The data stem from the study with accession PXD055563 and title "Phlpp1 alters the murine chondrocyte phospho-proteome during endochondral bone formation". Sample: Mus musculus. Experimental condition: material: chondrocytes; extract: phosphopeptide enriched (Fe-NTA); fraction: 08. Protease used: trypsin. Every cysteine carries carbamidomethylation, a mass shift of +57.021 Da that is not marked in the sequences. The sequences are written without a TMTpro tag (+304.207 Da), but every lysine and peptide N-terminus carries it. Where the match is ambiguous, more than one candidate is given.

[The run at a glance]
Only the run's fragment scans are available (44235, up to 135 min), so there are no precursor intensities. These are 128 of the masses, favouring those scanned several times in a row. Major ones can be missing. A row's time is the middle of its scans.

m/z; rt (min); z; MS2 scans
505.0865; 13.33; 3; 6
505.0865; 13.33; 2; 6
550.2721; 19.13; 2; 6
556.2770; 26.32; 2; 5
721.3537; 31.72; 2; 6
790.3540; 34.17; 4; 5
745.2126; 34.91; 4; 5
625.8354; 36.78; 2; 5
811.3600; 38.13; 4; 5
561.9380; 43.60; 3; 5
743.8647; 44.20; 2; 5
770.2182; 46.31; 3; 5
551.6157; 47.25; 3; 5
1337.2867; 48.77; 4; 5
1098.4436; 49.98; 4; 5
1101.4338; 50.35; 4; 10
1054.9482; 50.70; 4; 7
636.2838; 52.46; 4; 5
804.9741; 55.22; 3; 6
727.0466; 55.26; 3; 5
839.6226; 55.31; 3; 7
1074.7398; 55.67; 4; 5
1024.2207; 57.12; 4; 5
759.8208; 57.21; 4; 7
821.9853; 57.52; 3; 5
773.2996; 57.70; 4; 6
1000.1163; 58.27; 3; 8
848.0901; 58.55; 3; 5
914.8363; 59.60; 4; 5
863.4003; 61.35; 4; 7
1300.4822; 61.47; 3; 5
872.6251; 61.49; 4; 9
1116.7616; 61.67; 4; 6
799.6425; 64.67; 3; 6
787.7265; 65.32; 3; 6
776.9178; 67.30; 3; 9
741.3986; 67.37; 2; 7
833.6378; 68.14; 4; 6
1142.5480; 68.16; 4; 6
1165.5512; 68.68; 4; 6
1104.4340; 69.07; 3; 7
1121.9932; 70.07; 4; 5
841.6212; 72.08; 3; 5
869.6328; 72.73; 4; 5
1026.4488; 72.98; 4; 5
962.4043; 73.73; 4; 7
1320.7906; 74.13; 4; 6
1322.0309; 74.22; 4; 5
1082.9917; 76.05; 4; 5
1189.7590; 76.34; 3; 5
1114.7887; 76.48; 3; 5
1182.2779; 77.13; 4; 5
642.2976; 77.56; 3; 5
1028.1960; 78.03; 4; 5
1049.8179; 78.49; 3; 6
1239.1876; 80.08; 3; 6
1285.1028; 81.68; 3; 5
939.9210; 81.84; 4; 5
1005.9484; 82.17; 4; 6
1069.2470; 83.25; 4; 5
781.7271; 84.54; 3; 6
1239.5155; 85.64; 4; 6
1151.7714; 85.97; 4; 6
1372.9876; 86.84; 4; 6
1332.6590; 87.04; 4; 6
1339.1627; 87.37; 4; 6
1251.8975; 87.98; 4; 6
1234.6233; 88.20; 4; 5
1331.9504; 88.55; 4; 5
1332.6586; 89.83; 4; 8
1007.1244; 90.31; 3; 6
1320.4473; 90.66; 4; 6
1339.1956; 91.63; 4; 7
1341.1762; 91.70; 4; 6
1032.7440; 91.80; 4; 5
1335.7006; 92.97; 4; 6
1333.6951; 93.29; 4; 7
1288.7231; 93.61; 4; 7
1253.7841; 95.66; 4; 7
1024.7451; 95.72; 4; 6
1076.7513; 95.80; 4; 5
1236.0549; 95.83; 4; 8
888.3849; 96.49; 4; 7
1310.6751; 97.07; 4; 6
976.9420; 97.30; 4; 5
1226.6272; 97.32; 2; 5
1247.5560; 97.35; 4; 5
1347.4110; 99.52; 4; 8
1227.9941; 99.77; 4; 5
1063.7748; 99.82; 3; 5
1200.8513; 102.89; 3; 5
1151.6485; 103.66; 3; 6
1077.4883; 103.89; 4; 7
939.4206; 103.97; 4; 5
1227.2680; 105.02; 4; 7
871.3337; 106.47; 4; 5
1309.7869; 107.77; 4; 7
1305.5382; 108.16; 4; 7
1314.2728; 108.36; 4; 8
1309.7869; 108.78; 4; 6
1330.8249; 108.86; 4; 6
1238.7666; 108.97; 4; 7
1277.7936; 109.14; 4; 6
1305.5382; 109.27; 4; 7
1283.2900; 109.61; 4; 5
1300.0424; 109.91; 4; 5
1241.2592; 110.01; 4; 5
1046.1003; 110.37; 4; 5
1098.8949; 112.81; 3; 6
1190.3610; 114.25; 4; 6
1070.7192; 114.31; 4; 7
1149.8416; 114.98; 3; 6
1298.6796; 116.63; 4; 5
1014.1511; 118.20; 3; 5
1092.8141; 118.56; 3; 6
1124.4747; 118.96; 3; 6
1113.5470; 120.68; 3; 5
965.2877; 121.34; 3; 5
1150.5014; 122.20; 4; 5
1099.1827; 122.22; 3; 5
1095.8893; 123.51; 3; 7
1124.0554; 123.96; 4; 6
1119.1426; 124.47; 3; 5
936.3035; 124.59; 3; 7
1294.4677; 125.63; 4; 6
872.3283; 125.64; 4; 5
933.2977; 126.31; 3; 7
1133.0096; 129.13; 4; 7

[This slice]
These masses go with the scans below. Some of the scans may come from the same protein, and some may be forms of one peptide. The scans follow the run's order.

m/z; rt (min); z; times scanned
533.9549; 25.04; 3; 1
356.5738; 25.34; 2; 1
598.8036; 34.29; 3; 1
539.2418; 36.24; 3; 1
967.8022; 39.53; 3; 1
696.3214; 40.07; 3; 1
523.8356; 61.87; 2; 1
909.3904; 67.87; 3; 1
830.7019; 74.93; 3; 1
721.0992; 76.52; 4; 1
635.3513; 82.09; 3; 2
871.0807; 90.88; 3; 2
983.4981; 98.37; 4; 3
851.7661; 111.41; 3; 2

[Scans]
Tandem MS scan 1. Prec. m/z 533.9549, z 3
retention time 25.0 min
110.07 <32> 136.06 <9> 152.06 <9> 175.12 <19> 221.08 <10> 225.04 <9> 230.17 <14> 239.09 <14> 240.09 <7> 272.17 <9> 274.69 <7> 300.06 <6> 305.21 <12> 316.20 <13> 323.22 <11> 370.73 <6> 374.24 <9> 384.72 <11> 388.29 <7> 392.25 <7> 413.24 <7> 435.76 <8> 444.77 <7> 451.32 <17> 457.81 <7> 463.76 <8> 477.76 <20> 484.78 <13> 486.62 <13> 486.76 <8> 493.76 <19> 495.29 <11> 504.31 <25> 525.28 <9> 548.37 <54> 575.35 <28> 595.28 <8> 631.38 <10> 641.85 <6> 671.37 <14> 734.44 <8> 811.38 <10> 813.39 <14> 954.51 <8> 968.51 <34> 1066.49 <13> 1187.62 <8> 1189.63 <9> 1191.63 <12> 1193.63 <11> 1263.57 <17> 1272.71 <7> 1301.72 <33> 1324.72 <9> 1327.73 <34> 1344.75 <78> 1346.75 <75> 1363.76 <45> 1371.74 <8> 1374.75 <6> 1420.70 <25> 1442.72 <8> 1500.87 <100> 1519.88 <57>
Putative peptide: RTS[+79.9663]HGEPK
Estimated probability: 65%
Could also be: RT[+79.9663]SHGEPK, probability 35%
The site of the modification is ambiguous.
Protein: LIM and calponin homology domains-containing protein 1 (Limch1, Q3UH68)
Peak annotations, taking the likeliest candidate: 110.07 is Imm-H | 274.69 is y2^2+ | 305.21 is cleaved tag | 316.20 is b3-H3PO4^2+ | 384.72 is b4-H3PO4^2+ | 413.24 is b5-H3PO4^2+ | 451.32 is y1 | 477.76 is b6-H3PO4^2+ | 548.37 is y2 | 631.38 is b3-H3PO4 | 734.44 is y4 | 954.51 is b6-H3PO4

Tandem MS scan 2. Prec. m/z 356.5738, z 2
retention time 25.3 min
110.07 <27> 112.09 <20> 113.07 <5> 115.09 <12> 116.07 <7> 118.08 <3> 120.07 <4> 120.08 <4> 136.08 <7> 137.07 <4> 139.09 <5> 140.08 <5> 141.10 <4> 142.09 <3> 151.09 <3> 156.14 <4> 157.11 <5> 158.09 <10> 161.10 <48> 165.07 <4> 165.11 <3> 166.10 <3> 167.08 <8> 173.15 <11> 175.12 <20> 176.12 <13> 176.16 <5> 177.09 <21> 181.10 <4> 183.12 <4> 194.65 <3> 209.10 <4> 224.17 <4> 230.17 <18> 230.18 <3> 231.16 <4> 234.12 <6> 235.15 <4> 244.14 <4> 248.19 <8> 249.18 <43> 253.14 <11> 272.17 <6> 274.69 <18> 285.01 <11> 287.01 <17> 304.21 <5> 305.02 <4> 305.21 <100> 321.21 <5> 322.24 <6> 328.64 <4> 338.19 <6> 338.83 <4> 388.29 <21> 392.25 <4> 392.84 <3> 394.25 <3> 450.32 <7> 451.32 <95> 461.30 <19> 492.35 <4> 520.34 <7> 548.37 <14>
Putative peptide: no peptide assigned

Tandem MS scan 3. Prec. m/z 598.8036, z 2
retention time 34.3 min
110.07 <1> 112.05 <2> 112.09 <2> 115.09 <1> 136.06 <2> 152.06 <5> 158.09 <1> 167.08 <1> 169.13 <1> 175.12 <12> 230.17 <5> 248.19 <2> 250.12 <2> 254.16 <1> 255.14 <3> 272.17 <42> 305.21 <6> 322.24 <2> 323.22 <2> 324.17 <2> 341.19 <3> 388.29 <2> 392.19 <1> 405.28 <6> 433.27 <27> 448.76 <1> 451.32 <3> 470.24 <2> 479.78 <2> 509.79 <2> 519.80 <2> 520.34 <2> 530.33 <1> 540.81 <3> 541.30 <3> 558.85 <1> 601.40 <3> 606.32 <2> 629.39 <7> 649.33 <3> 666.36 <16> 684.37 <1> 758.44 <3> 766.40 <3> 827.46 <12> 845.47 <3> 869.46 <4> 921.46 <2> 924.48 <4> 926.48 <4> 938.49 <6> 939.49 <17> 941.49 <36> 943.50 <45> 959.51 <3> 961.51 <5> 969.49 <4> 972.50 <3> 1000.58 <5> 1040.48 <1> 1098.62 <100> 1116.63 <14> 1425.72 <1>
Putative peptide: QPVES[+79.9663]PR
Estimated probability: 99%
Could also be: none found
Protein: Testis-specific Y-encoded-like protein 4 (Tspyl4, Q8VD63)
Peak annotations: 112.09 is Imm-R-NH3 | 158.09 is y1-NH3 | 175.12 is y1 | 254.16 is y2-H2O | 255.14 is y2-NH3 | 272.17 is y2 | 305.21 is cleaved tag | 341.19 is y3-H3PO4 | 405.28 is a1 | 433.27 is b1 | 470.24 is y4-H3PO4 | 530.33 is b2 | 601.40 is a3 | 629.39 is b3 | 666.36 is y6-H3PO4 | 758.44 is b4 | 827.46 is b5-H3PO4

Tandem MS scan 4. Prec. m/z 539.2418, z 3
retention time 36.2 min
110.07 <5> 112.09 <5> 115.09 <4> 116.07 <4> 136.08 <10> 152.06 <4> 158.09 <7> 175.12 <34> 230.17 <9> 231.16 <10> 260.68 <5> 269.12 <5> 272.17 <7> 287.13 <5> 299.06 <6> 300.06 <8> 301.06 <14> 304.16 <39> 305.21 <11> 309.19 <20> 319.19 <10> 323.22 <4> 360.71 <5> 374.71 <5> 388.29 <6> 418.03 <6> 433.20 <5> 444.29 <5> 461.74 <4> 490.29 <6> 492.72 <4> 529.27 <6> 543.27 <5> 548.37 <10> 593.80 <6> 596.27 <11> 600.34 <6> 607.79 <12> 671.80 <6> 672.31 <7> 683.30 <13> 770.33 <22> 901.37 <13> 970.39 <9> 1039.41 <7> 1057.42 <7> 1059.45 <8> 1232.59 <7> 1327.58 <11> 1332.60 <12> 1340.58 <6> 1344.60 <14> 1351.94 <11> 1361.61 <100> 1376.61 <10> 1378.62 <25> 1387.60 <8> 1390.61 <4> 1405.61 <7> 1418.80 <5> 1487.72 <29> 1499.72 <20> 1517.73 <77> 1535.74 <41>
Putative peptide: RSS[+79.9663]MSSYEER
Estimated probability: 90%
Could also be: RS[+79.9663]SMSSYEER, probability 10%
The site of the modification is ambiguous.
Protein: Fasciculation and elongation protein zeta-2 (Fez2, Q6TYB5)
Peak annotations, taking the likeliest candidate: 112.09 is Imm-R-NH3 | 136.08 is Imm-Y | 158.09 is y1-NH3 | 175.12 is y1 | 231.16 is b1^2+ | 287.13 is y2-NH3 | 304.16 is y2 | 305.21 is cleaved tag | 309.19 is b3-H3PO4^2+ | 374.71 is b4-H3PO4^2+ | 433.20 is y3 | 461.74 is b6-H3PO4^2+ | 543.27 is b7-H3PO4^2+ | 596.27 is y4 | 607.79 is b8-H3PO4^2+ | 672.31 is b9-H3PO4^2+ | 683.30 is y5 | 770.33 is y6 | 901.37 is y7 | 970.39 is y8-H3PO4 | 1057.42 is y9-H3PO4

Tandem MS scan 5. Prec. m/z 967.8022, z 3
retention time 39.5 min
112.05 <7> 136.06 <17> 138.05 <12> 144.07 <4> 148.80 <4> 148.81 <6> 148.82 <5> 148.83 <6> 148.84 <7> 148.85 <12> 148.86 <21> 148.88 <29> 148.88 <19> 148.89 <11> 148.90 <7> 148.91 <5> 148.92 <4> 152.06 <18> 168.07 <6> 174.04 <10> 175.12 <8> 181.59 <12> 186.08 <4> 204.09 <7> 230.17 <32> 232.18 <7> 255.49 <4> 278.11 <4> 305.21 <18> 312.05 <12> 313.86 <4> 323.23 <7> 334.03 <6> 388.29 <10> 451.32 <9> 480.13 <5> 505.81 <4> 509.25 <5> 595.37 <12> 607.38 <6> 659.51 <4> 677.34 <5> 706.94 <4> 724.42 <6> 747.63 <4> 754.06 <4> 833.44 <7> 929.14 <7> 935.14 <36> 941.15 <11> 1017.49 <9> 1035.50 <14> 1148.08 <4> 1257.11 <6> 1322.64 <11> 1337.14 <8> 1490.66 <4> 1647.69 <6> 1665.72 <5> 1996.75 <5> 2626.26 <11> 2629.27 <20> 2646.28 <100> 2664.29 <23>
Putative peptide: GEGERS[+79.9663]DEENEEKEGSK
Estimated probability: 80%
Could also be: none found
Protein: DNA-directed RNA polymerase III subunit RPC7 (Polr3g, Q6NXY9), if the peptide is right
Peak annotations: 305.21 is cleaved tag | 451.32 is y1 | 509.25 is b7-H3PO4^2+ | 595.37 is y3 | 677.34 is b4 | 724.42 is y4 | 833.44 is b5 | 935.14 is precursor-H3PO4^3+ | 1017.49 is b7-H3PO4 | 1647.69 is b12-H3PO4

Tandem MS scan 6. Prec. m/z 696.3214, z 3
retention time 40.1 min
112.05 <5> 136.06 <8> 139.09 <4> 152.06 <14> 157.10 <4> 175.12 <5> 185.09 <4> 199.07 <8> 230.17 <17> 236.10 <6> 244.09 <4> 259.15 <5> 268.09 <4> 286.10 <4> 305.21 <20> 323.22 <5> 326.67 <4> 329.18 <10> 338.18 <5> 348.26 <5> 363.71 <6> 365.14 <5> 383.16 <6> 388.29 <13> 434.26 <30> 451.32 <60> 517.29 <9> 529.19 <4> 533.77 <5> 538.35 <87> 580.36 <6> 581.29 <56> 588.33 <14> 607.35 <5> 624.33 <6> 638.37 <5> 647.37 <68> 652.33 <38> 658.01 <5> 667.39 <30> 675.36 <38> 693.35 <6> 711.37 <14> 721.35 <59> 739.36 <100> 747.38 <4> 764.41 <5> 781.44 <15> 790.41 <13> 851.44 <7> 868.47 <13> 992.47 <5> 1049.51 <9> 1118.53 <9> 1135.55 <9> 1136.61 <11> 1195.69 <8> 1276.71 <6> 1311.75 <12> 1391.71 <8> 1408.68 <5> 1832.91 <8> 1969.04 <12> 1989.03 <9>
Putative peptide: EM[+15.9949]ASPSS[+79.9663]ESNESK
Estimated probability: 65%
Could also be: EM[+15.9949]ASPS[+79.9663]SESNESK, probability 30%
The site of the modification is ambiguous.
Protein: SEC23-interacting protein (Sec23ip, Q6NZC7)
Peak annotations, taking the likeliest candidate: 157.10 is internal SP-CO | 185.09 is internal SP | 244.09 is internal NE | 305.21 is cleaved tag | 434.26 is b1 | 451.32 is y1 | 517.29 is b2-CH4SO | 533.77 is y7-H3PO4^2+ | 538.35 is y2 | 581.29 is b2 | 588.33 is b3-CH4SO | 624.33 is a3 | 652.33 is b3 | 667.39 is y3 | 675.36 is b4-CH4SO | 711.37 is a4 | 721.35 is b4-H2O | 739.36 is b4 | 764.41 is y4-NH3 | 781.44 is y4 | 851.44 is y5-NH3 | 868.47 is y5 | 992.47 is b7-H3PO4 | 1408.68 is y11-H3PO4

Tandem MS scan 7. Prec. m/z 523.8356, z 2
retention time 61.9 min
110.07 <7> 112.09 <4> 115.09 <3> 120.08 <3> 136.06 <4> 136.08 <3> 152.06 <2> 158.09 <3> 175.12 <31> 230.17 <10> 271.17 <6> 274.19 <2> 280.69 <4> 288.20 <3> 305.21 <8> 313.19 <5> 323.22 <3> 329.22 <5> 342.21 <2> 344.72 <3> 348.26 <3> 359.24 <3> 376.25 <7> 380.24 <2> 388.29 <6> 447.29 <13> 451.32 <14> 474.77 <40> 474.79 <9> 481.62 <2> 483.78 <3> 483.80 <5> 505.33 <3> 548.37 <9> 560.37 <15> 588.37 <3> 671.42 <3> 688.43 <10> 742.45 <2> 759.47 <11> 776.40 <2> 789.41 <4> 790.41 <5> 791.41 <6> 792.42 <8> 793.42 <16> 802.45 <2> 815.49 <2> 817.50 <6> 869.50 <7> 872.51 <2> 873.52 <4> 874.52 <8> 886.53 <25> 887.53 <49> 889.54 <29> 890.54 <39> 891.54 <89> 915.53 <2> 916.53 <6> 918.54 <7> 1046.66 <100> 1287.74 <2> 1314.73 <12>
Putative peptide: AALQAIR
Estimated probability: 95%
Could also be: none found
Protein: Transitional endoplasmic reticulum ATPase (Vcp, Q01853) (or a close relative)
Peak annotations: 112.09 is Imm-R-NH3 | 158.09 is y1-NH3 | 175.12 is y1 | 271.17 is y2-NH3 | 288.20 is y2 | 305.21 is cleaved tag | 342.21 is y3-NH3 | 348.26 is a1 | 359.24 is y3 | 376.25 is b1 | 447.29 is b2 | 560.37 is b3 | 671.42 is y6 | 688.43 is b4 | 742.45 is b5-NH3 | 759.47 is b5 | 1046.66 is precursor

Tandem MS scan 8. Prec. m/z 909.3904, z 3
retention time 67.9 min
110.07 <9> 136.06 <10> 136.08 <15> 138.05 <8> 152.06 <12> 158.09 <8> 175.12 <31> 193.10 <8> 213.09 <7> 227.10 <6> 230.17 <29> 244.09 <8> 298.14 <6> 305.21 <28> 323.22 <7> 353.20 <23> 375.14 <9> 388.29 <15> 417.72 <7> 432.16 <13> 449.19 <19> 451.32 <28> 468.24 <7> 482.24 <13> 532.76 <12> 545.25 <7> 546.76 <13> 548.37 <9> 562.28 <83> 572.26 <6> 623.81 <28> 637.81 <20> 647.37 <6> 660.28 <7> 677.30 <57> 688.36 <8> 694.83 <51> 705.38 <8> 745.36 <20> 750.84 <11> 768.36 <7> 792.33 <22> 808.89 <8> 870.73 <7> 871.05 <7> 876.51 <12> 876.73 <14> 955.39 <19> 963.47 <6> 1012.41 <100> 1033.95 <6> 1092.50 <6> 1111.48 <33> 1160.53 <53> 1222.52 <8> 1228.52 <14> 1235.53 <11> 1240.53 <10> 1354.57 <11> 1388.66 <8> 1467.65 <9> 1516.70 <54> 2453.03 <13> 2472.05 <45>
Putative peptide: REDEEES[+79.9663]LNEVGYDDIGGCR
Estimated probability: 99%
Could also be: none found
Protein: Transitional endoplasmic reticulum ATPase (Vcp, Q01853)
Peak annotations: 136.08 is Imm-Y | 158.09 is y1-NH3 | 175.12 is y1 | 244.09 is internal NE | 305.21 is cleaved tag | 353.20 is b3^2+ | 375.14 is y3-NH3 | 417.72 is b4^2+ | 432.16 is y4-NH3 | 449.19 is y4 | 482.24 is b5^2+ | 545.25 is y5-NH3 | 546.76 is b6^2+ | 562.28 is y5 | 637.81 is b8-H3PO4^2+ | 660.28 is y6-NH3 | 677.30 is y6 | 688.36 is b3-NH3 | 694.83 is b9-H3PO4^2+ | 705.38 is b3 | 792.33 is y7 | 808.89 is b11-H3PO4^2+ | 876.73 is precursor-H3PO4^3+ | 955.39 is y8 | 963.47 is b5 | 1012.41 is y9 | 1033.95 is b15-H3PO4^2+ | 1092.50 is b6 | 1111.48 is y10 | 1222.52 is y11-H2O | 1240.53 is y11 | 1354.57 is y12 | 1388.66 is b9-H3PO4 | 1467.65 is y13

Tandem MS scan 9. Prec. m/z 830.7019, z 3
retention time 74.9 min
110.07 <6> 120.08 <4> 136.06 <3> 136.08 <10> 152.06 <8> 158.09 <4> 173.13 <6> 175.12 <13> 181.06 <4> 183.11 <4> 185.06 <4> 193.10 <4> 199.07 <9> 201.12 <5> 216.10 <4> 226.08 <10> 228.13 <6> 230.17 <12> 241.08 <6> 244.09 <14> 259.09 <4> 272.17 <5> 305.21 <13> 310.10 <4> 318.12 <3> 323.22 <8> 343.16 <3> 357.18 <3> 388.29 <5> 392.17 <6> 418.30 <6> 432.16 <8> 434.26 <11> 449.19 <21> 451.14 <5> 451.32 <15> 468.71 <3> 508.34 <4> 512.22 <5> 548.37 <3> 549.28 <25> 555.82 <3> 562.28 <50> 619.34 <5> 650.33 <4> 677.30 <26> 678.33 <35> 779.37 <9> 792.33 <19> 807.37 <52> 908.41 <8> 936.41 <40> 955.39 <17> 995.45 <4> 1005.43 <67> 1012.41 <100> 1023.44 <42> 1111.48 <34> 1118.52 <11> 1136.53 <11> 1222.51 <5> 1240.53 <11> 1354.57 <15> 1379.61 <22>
Compared with scan 8, the neutral mass is about 236.07 Da lighter. The peaks in common include scan 8's y5, y6, y7, y8, y9, y10, y11 and y12.
Putative peptide: EDEEESLNEVGYDDIGGCR
Estimated probability: 99%
Could also be: none found
Protein: Transitional endoplasmic reticulum ATPase (Vcp, Q01853)
Peak annotations: 136.08 is Imm-Y | 158.09 is y1-NH3 | 173.13 is internal SL-CO | 175.12 is y1 | 183.11 is internal SL-H2O | 201.12 is internal SL | 216.10 is internal NE-CO | 226.08 is internal NE-H2O | 228.13 is internal LN | 241.08 is internal EE-H2O | 244.09 is internal NE | 259.09 is internal EE | 305.21 is cleaved tag | 318.12 is y2-NH3 | 343.16 is internal NEV | 357.18 is internal LNE | 392.17 is y3 | 432.16 is y4-NH3 | 434.26 is b1 | 449.19 is y4 | 451.14 is internal GYDD | 549.28 is b2 | 562.28 is y5 | 650.33 is a3 | 677.30 is y6 | 678.33 is b3 | 779.37 is a4 | 792.33 is y7 | 807.37 is b4 | 908.41 is a5 | 936.41 is b5 | 955.39 is y8 | 995.45 is a6 | 1005.43 is b6-H2O | 1012.41 is y9 | 1023.44 is b6 | 1111.48 is y10 | 1118.52 is b7-H2O | 1136.53 is b7 | 1222.51 is y11-H2O | 1240.53 is y11 | 1354.57 is y12 | 1379.61 is b9

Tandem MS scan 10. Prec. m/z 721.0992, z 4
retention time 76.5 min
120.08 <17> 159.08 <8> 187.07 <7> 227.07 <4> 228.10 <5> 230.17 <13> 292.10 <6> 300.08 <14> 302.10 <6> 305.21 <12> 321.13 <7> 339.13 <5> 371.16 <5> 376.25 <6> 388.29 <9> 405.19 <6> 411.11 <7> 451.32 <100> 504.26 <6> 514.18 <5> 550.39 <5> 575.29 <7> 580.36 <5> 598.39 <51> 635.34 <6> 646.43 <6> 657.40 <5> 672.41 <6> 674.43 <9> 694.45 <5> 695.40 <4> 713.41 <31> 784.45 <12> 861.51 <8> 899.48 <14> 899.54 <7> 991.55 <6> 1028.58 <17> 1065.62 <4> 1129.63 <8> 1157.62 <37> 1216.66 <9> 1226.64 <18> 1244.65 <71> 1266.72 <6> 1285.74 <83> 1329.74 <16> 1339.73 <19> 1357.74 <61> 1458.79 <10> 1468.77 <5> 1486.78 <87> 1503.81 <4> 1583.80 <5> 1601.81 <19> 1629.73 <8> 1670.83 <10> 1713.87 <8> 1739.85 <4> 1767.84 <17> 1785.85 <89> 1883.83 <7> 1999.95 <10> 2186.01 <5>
Putative peptide: RNVPQEESLEDS[+79.9663]DVDADFK
Estimated probability: 99%
Could also be: none found
Protein: Importin subunit alpha-4 (Kpna3, O35344)
Peak annotations: 120.08 is Imm-F | 159.08 is internal DA-CO | 187.07 is internal DA | 302.10 is internal DAD | 305.21 is cleaved tag | 451.32 is y1 | 598.39 is y2 | 646.43 is a3 | 657.40 is b3-NH3 | 674.43 is b3 | 695.40 is y3-H2O | 713.41 is y3 | 784.45 is y4 | 899.48 is y5 | 899.54 is b5 | 1028.58 is b6 | 1129.63 is a7 | 1157.62 is b7 | 1216.66 is a8 | 1226.64 is b8-H2O | 1244.65 is b8 | 1329.74 is a9 | 1339.73 is b9-H2O | 1357.74 is b9 | 1458.79 is a10 | 1468.77 is b10-H2O | 1486.78 is b10 | 1583.80 is b11-H2O | 1601.81 is b11 | 1670.83 is b12-H3PO4 | 1785.85 is b13-H3PO4 | 1883.83 is b13 | 1999.95 is b15-H3PO4 | 2186.01 is b17-H3PO4

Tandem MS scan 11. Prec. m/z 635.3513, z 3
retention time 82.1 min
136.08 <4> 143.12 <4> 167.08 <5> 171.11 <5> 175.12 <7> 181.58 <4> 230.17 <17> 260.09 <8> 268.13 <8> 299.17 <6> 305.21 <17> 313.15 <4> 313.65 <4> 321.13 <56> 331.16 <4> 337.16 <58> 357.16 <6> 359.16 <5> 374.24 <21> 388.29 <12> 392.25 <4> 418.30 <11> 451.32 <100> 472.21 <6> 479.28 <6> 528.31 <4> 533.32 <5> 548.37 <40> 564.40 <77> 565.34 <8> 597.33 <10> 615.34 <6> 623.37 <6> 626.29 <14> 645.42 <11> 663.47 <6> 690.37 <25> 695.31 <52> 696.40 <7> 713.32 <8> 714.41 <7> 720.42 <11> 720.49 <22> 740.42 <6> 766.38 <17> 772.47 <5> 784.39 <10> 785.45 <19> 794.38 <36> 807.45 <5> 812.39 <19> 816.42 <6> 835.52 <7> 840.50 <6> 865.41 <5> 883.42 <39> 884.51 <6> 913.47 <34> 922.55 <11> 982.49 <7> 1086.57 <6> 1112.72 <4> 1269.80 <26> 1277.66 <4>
Putative peptide: S[+79.9663]PGSVAVSN[+0.9840]GVIK
Estimated probability: 90%
Could also be: none found
Protein: SEC23-interacting protein (Sec23ip, Q6NZC7)
Peak annotations: 143.12 is internal VA-CO | 171.11 is internal VA | 260.09 is internal SN[+0.9840]G | 305.21 is cleaved tag | 359.16 is internal VSN[+0.9840]G | 451.32 is y1 | 472.21 is b1 | 528.31 is b3-H3PO4 | 564.40 is y2 | 615.34 is b4-H3PO4 | 626.29 is b3 | 663.47 is y3 | 695.31 is b4-H2O | 713.32 is b4 | 714.41 is b5-H3PO4 | 720.49 is y4 | 784.39 is a5 | 785.45 is b6-H3PO4 | 794.38 is b5-H2O | 812.39 is b5 | 835.52 is y5 | 865.41 is b6-H2O | 883.42 is b6 | 884.51 is b7-H3PO4 | 922.55 is y6 | 982.49 is b7 | 1086.57 is b9-H3PO4

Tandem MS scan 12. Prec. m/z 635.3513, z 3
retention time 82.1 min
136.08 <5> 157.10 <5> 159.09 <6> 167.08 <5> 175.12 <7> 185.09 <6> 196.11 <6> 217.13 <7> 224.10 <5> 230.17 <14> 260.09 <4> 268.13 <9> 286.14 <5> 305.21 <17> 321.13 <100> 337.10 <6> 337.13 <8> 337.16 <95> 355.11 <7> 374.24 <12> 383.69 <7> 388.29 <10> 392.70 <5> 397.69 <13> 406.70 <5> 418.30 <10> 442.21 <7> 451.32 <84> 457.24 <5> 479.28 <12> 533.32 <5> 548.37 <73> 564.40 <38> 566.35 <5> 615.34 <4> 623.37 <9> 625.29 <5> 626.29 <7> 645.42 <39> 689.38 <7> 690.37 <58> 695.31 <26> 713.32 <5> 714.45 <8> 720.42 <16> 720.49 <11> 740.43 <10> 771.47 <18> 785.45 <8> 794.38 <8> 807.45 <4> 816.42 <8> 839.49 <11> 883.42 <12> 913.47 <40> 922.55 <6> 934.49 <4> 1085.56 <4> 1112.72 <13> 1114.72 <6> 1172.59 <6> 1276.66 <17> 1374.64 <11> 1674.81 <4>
The same precursor as scan 11 and at about the same time. The peaks in common include that scan's b3, b4, b6, y1, y2, y4 and y6.
Putative peptide: S[+79.9663]PGSVAVSN[+0.9840]GVIK
Estimated probability: 80%
Could also be: none found
Protein: SEC23-interacting protein (Sec23ip, Q6NZC7), if the peptide is right
Peak annotations: 260.09 is internal SN[+0.9840]G | 305.21 is cleaved tag | 451.32 is y1 | 564.40 is y2 | 615.34 is b4-H3PO4 | 626.29 is b3 | 695.31 is b4-H2O | 713.32 is b4 | 720.49 is y4 | 785.45 is b6-H3PO4 | 794.38 is b5-H2O | 883.42 is b6 | 922.55 is y6

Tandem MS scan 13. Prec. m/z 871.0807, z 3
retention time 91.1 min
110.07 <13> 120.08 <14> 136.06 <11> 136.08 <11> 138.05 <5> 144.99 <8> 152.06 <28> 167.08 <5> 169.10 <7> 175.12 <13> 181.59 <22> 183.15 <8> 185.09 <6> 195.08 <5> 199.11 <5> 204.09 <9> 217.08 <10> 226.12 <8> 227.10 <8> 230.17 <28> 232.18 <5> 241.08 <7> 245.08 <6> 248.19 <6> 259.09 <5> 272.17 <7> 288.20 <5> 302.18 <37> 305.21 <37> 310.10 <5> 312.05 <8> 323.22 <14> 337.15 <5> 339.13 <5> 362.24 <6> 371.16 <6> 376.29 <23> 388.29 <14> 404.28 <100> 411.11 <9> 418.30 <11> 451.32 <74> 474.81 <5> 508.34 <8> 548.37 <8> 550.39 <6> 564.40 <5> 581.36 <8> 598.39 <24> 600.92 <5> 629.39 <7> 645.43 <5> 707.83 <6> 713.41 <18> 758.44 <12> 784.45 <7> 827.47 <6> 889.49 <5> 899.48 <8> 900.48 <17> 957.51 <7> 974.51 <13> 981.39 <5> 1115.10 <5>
Relative to scan 10, the neutral mass is about 270.15 Da lighter. Shared peaks include that scan's y1, y2, y3, y4 and y5. Shifted by that mass: scan 10's b3 to 404.28 (b1 here), b5 to 629.39 (b3 here), b6 to 758.44 (b4 here), b8 to 974.51 (b6 here).
Putative peptide: VPQEESLEDS[+79.9663]DVDADFK
Estimated probability: 95%
Could also be: none found
Protein: Importin subunit alpha-4 (Kpna3, O35344)
Peak annotations: 120.08 is Imm-F | 305.21 is cleaved tag | 376.29 is a1 | 404.28 is b1 | 451.32 is y1 | 581.36 is y2-NH3 | 598.39 is y2 | 629.39 is b3 | 713.41 is y3 | 758.44 is b4 | 784.45 is y4 | 899.48 is y5 | 974.51 is b6

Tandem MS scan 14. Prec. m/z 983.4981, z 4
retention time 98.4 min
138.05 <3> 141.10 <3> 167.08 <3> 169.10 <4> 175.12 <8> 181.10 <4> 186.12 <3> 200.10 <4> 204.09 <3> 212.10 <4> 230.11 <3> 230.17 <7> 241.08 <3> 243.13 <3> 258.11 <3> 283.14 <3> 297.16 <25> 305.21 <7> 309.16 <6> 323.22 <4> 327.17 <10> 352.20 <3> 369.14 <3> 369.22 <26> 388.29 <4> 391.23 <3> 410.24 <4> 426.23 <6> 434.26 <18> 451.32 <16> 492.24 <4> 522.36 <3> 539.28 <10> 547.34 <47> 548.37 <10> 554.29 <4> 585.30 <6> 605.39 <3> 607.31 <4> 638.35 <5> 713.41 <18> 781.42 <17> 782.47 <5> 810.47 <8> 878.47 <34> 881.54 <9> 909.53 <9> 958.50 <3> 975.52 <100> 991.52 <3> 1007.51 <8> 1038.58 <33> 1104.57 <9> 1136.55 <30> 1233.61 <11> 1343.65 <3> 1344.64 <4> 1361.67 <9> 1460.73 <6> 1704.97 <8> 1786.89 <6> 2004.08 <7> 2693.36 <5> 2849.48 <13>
Putative peptide: ELPS[+79.9663]PVEPAQIEVAQTAPTQVQEEPPPVSEPPR
Estimated probability: 99%
Could also be: none found
Protein: RE1-silencing transcription factor (Rest, Q8VIG1)
Peak annotations: 141.10 is internal PA-CO | 169.10 is internal PA | 175.12 is y1 | 200.10 is internal AQ | 212.10 is internal QT-H2O | 230.11 is internal QT | 243.13 is internal IE | 258.11 is internal QE | 297.16 is internal PAQ | 305.21 is cleaved tag | 309.16 is internal PTQ-H2O | 327.17 is internal PTQ | 352.20 is y3-NH3 | 369.22 is y3 | 391.23 is internal PPPV | 410.24 is internal PAQI | 426.23 is internal PTQV | 434.26 is b1 | 539.28 is internal PAQIE | 547.34 is b2 | 554.29 is internal PTQVQ | 585.30 is y5 | 607.31 is internal PPPVSE | 638.35 is internal PAQIEV | 713.41 is b4-H3PO4 | 781.42 is y7 | 810.47 is b5-H3PO4 | 878.47 is y8 | 909.53 is b6-H3PO4 | 958.50 is y9-NH3 | 975.52 is y9 | 1007.51 is b6 | 1038.58 is b7-H3PO4 | 1104.57 is y10 | 1136.55 is b7 | 1233.61 is b8 | 1343.65 is y12-H2O | 1344.64 is y12-NH3 | 1361.67 is y12 | 1460.73 is y13 | 1786.89 is y16

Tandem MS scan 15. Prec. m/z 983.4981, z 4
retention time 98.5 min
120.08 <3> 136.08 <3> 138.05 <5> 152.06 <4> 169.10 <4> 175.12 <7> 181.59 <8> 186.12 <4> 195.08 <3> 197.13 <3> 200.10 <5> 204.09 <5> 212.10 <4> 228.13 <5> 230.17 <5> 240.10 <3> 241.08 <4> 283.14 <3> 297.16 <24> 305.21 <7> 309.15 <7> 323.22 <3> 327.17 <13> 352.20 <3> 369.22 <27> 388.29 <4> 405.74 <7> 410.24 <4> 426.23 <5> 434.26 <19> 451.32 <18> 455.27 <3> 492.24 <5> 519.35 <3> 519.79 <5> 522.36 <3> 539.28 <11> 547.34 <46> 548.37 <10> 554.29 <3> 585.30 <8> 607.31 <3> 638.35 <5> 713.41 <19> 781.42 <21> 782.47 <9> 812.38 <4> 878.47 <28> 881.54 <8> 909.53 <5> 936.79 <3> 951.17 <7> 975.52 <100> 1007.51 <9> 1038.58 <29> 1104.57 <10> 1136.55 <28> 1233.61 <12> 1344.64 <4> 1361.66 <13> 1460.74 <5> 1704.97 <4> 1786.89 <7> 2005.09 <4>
The same precursor as scan 14 and at about the same time. The peaks in common include scan 14's y5, y7, y8, y9, y10, y12, y13 and y16.
Putative peptide: ELPS[+79.9663]PVEPAQIEVAQTAPTQVQEEPPPVSEPPR
Estimated probability: 99%
Could also be: none found
Protein: RE1-silencing transcription factor (Rest, Q8VIG1)
Peak annotations: 169.10 is internal PA | 175.12 is y1 | 197.13 is internal PV | 200.10 is internal AQ | 228.13 is internal QV | 297.16 is internal PAQ | 305.21 is cleaved tag | 309.15 is internal PTQ-H2O | 327.17 is internal PTQ | 352.20 is y3-NH3 | 369.22 is y3 | 410.24 is internal PAQI | 426.23 is internal PTQV | 434.26 is b1 | 519.35 is a2 | 539.28 is internal PAQIE | 547.34 is b2 | 554.29 is internal PTQVQ | 585.30 is y5 | 607.31 is internal PPPVSE | 638.35 is internal PAQIEV | 713.41 is b4-H3PO4 | 781.42 is y7 | 878.47 is y8 | 909.53 is b6-H3PO4 | 975.52 is y9 | 1007.51 is b6 | 1038.58 is b7-H3PO4 | 1104.57 is y10 | 1136.55 is b7 | 1233.61 is b8 | 1344.64 is y12-NH3 | 1361.66 is y12 | 1460.74 is y13 | 1786.89 is y16

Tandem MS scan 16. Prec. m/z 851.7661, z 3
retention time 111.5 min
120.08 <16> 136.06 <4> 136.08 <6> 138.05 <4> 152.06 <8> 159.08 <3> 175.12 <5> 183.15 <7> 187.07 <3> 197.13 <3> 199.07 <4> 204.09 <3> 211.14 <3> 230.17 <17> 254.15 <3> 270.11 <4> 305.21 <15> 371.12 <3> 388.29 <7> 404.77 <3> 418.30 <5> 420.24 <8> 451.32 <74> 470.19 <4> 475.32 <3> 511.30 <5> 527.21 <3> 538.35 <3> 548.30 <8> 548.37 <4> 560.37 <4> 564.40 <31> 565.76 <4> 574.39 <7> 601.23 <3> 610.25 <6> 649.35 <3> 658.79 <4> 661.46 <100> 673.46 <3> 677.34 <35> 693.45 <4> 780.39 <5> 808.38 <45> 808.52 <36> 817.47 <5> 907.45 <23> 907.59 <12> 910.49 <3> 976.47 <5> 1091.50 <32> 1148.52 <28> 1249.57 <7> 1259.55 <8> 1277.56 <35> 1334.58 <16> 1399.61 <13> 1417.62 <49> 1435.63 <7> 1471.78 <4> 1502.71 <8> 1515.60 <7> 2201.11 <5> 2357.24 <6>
Putative peptide: DQEMVS[+79.9663]DGEGTIVFPLK
Estimated probability: 99%
Could also be: none found
Protein: RE1-silencing transcription factor (Rest, Q8VIG1)
Peak annotations: 120.08 is Imm-F | 159.08 is internal GT | 183.15 is internal PL-CO | 187.07 is internal GE | 211.14 is internal PL | 305.21 is cleaved tag | 404.77 is y4^2+ | 420.24 is b1 | 451.32 is y1 | 548.30 is b2 | 564.40 is y2 | 649.35 is a3 | 661.46 is y3 | 677.34 is b3 | 780.39 is a4 | 808.38 is b4 | 808.52 is y4 | 907.45 is b5 | 907.59 is y5 | 976.47 is b6-H3PO4 | 1091.50 is b7-H3PO4 | 1148.52 is b8-H3PO4 | 1277.56 is b9-H3PO4 | 1334.58 is b10-H3PO4 | 1435.63 is b11-H3PO4 | 1515.60 is b11-H2O

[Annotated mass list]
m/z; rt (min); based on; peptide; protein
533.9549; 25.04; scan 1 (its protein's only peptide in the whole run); RTS[+79.9663]HGEPK (site uncertain); Limch1 (rests on one peptide)
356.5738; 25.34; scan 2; unlabelled; -
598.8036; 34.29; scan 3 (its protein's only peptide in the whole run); QPVES[+79.9663]PR; Tspyl4 (rests on one peptide)
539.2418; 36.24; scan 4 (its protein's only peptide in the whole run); RSS[+79.9663]MSSYEER (site uncertain); Fez2 (rests on one peptide)
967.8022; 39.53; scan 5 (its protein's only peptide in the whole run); GEGERS[+79.9663]DEENEEKEGSK (uncertain); Polr3g, if the peptide is right (rests on one peptide)
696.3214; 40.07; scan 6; EM[+15.9949]ASPSS[+79.9663]ESNESK (site uncertain); Sec23ip
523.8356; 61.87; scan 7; AALQAIR; Vcp (or a close relative)
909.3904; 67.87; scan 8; REDEEES[+79.9663]LNEVGYDDIGGCR; Vcp
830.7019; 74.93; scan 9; EDEEESLNEVGYDDIGGCR; Vcp
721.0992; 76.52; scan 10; RNVPQEESLEDS[+79.9663]DVDADFK; Kpna3
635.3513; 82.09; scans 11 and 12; S[+79.9663]PGSVAVSN[+0.9840]GVIK; Sec23ip
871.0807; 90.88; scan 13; VPQEESLEDS[+79.9663]DVDADFK; Kpna3
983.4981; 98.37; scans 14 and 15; ELPS[+79.9663]PVEPAQIEVAQTAPTQVQEEPPPVSEPPR; Rest
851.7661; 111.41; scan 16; DQEMVS[+79.9663]DGEGTIVFPLK; Rest

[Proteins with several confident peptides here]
- Scans 6 and 11: 2 peptides of SEC23-interacting protein (Sec23ip, Q6NZC7). These scans cover residues 600-612 and 732-744 of its 998 residues. Scan 12 may belong here too.
- Scans 7, 8 and 9: 3 peptides of Transitional endoplasmic reticulum ATPase (Vcp, Q01853). These scans cover residues 191-210 and 418-424 of its 806 residues. 1 of the peptides could also come from a close relative.
- Scans 10 and 13: 2 peptides of Importin subunit alpha-4 (Kpna3, O35344). These scans cover residues 49-67 of its 521 residues.
- Scans 14, 15 and 16: 2 peptides of RE1-silencing transcription factor (Rest, Q8VIG1). These scans cover residues 757-789 and 862-878 of its 1082 residues.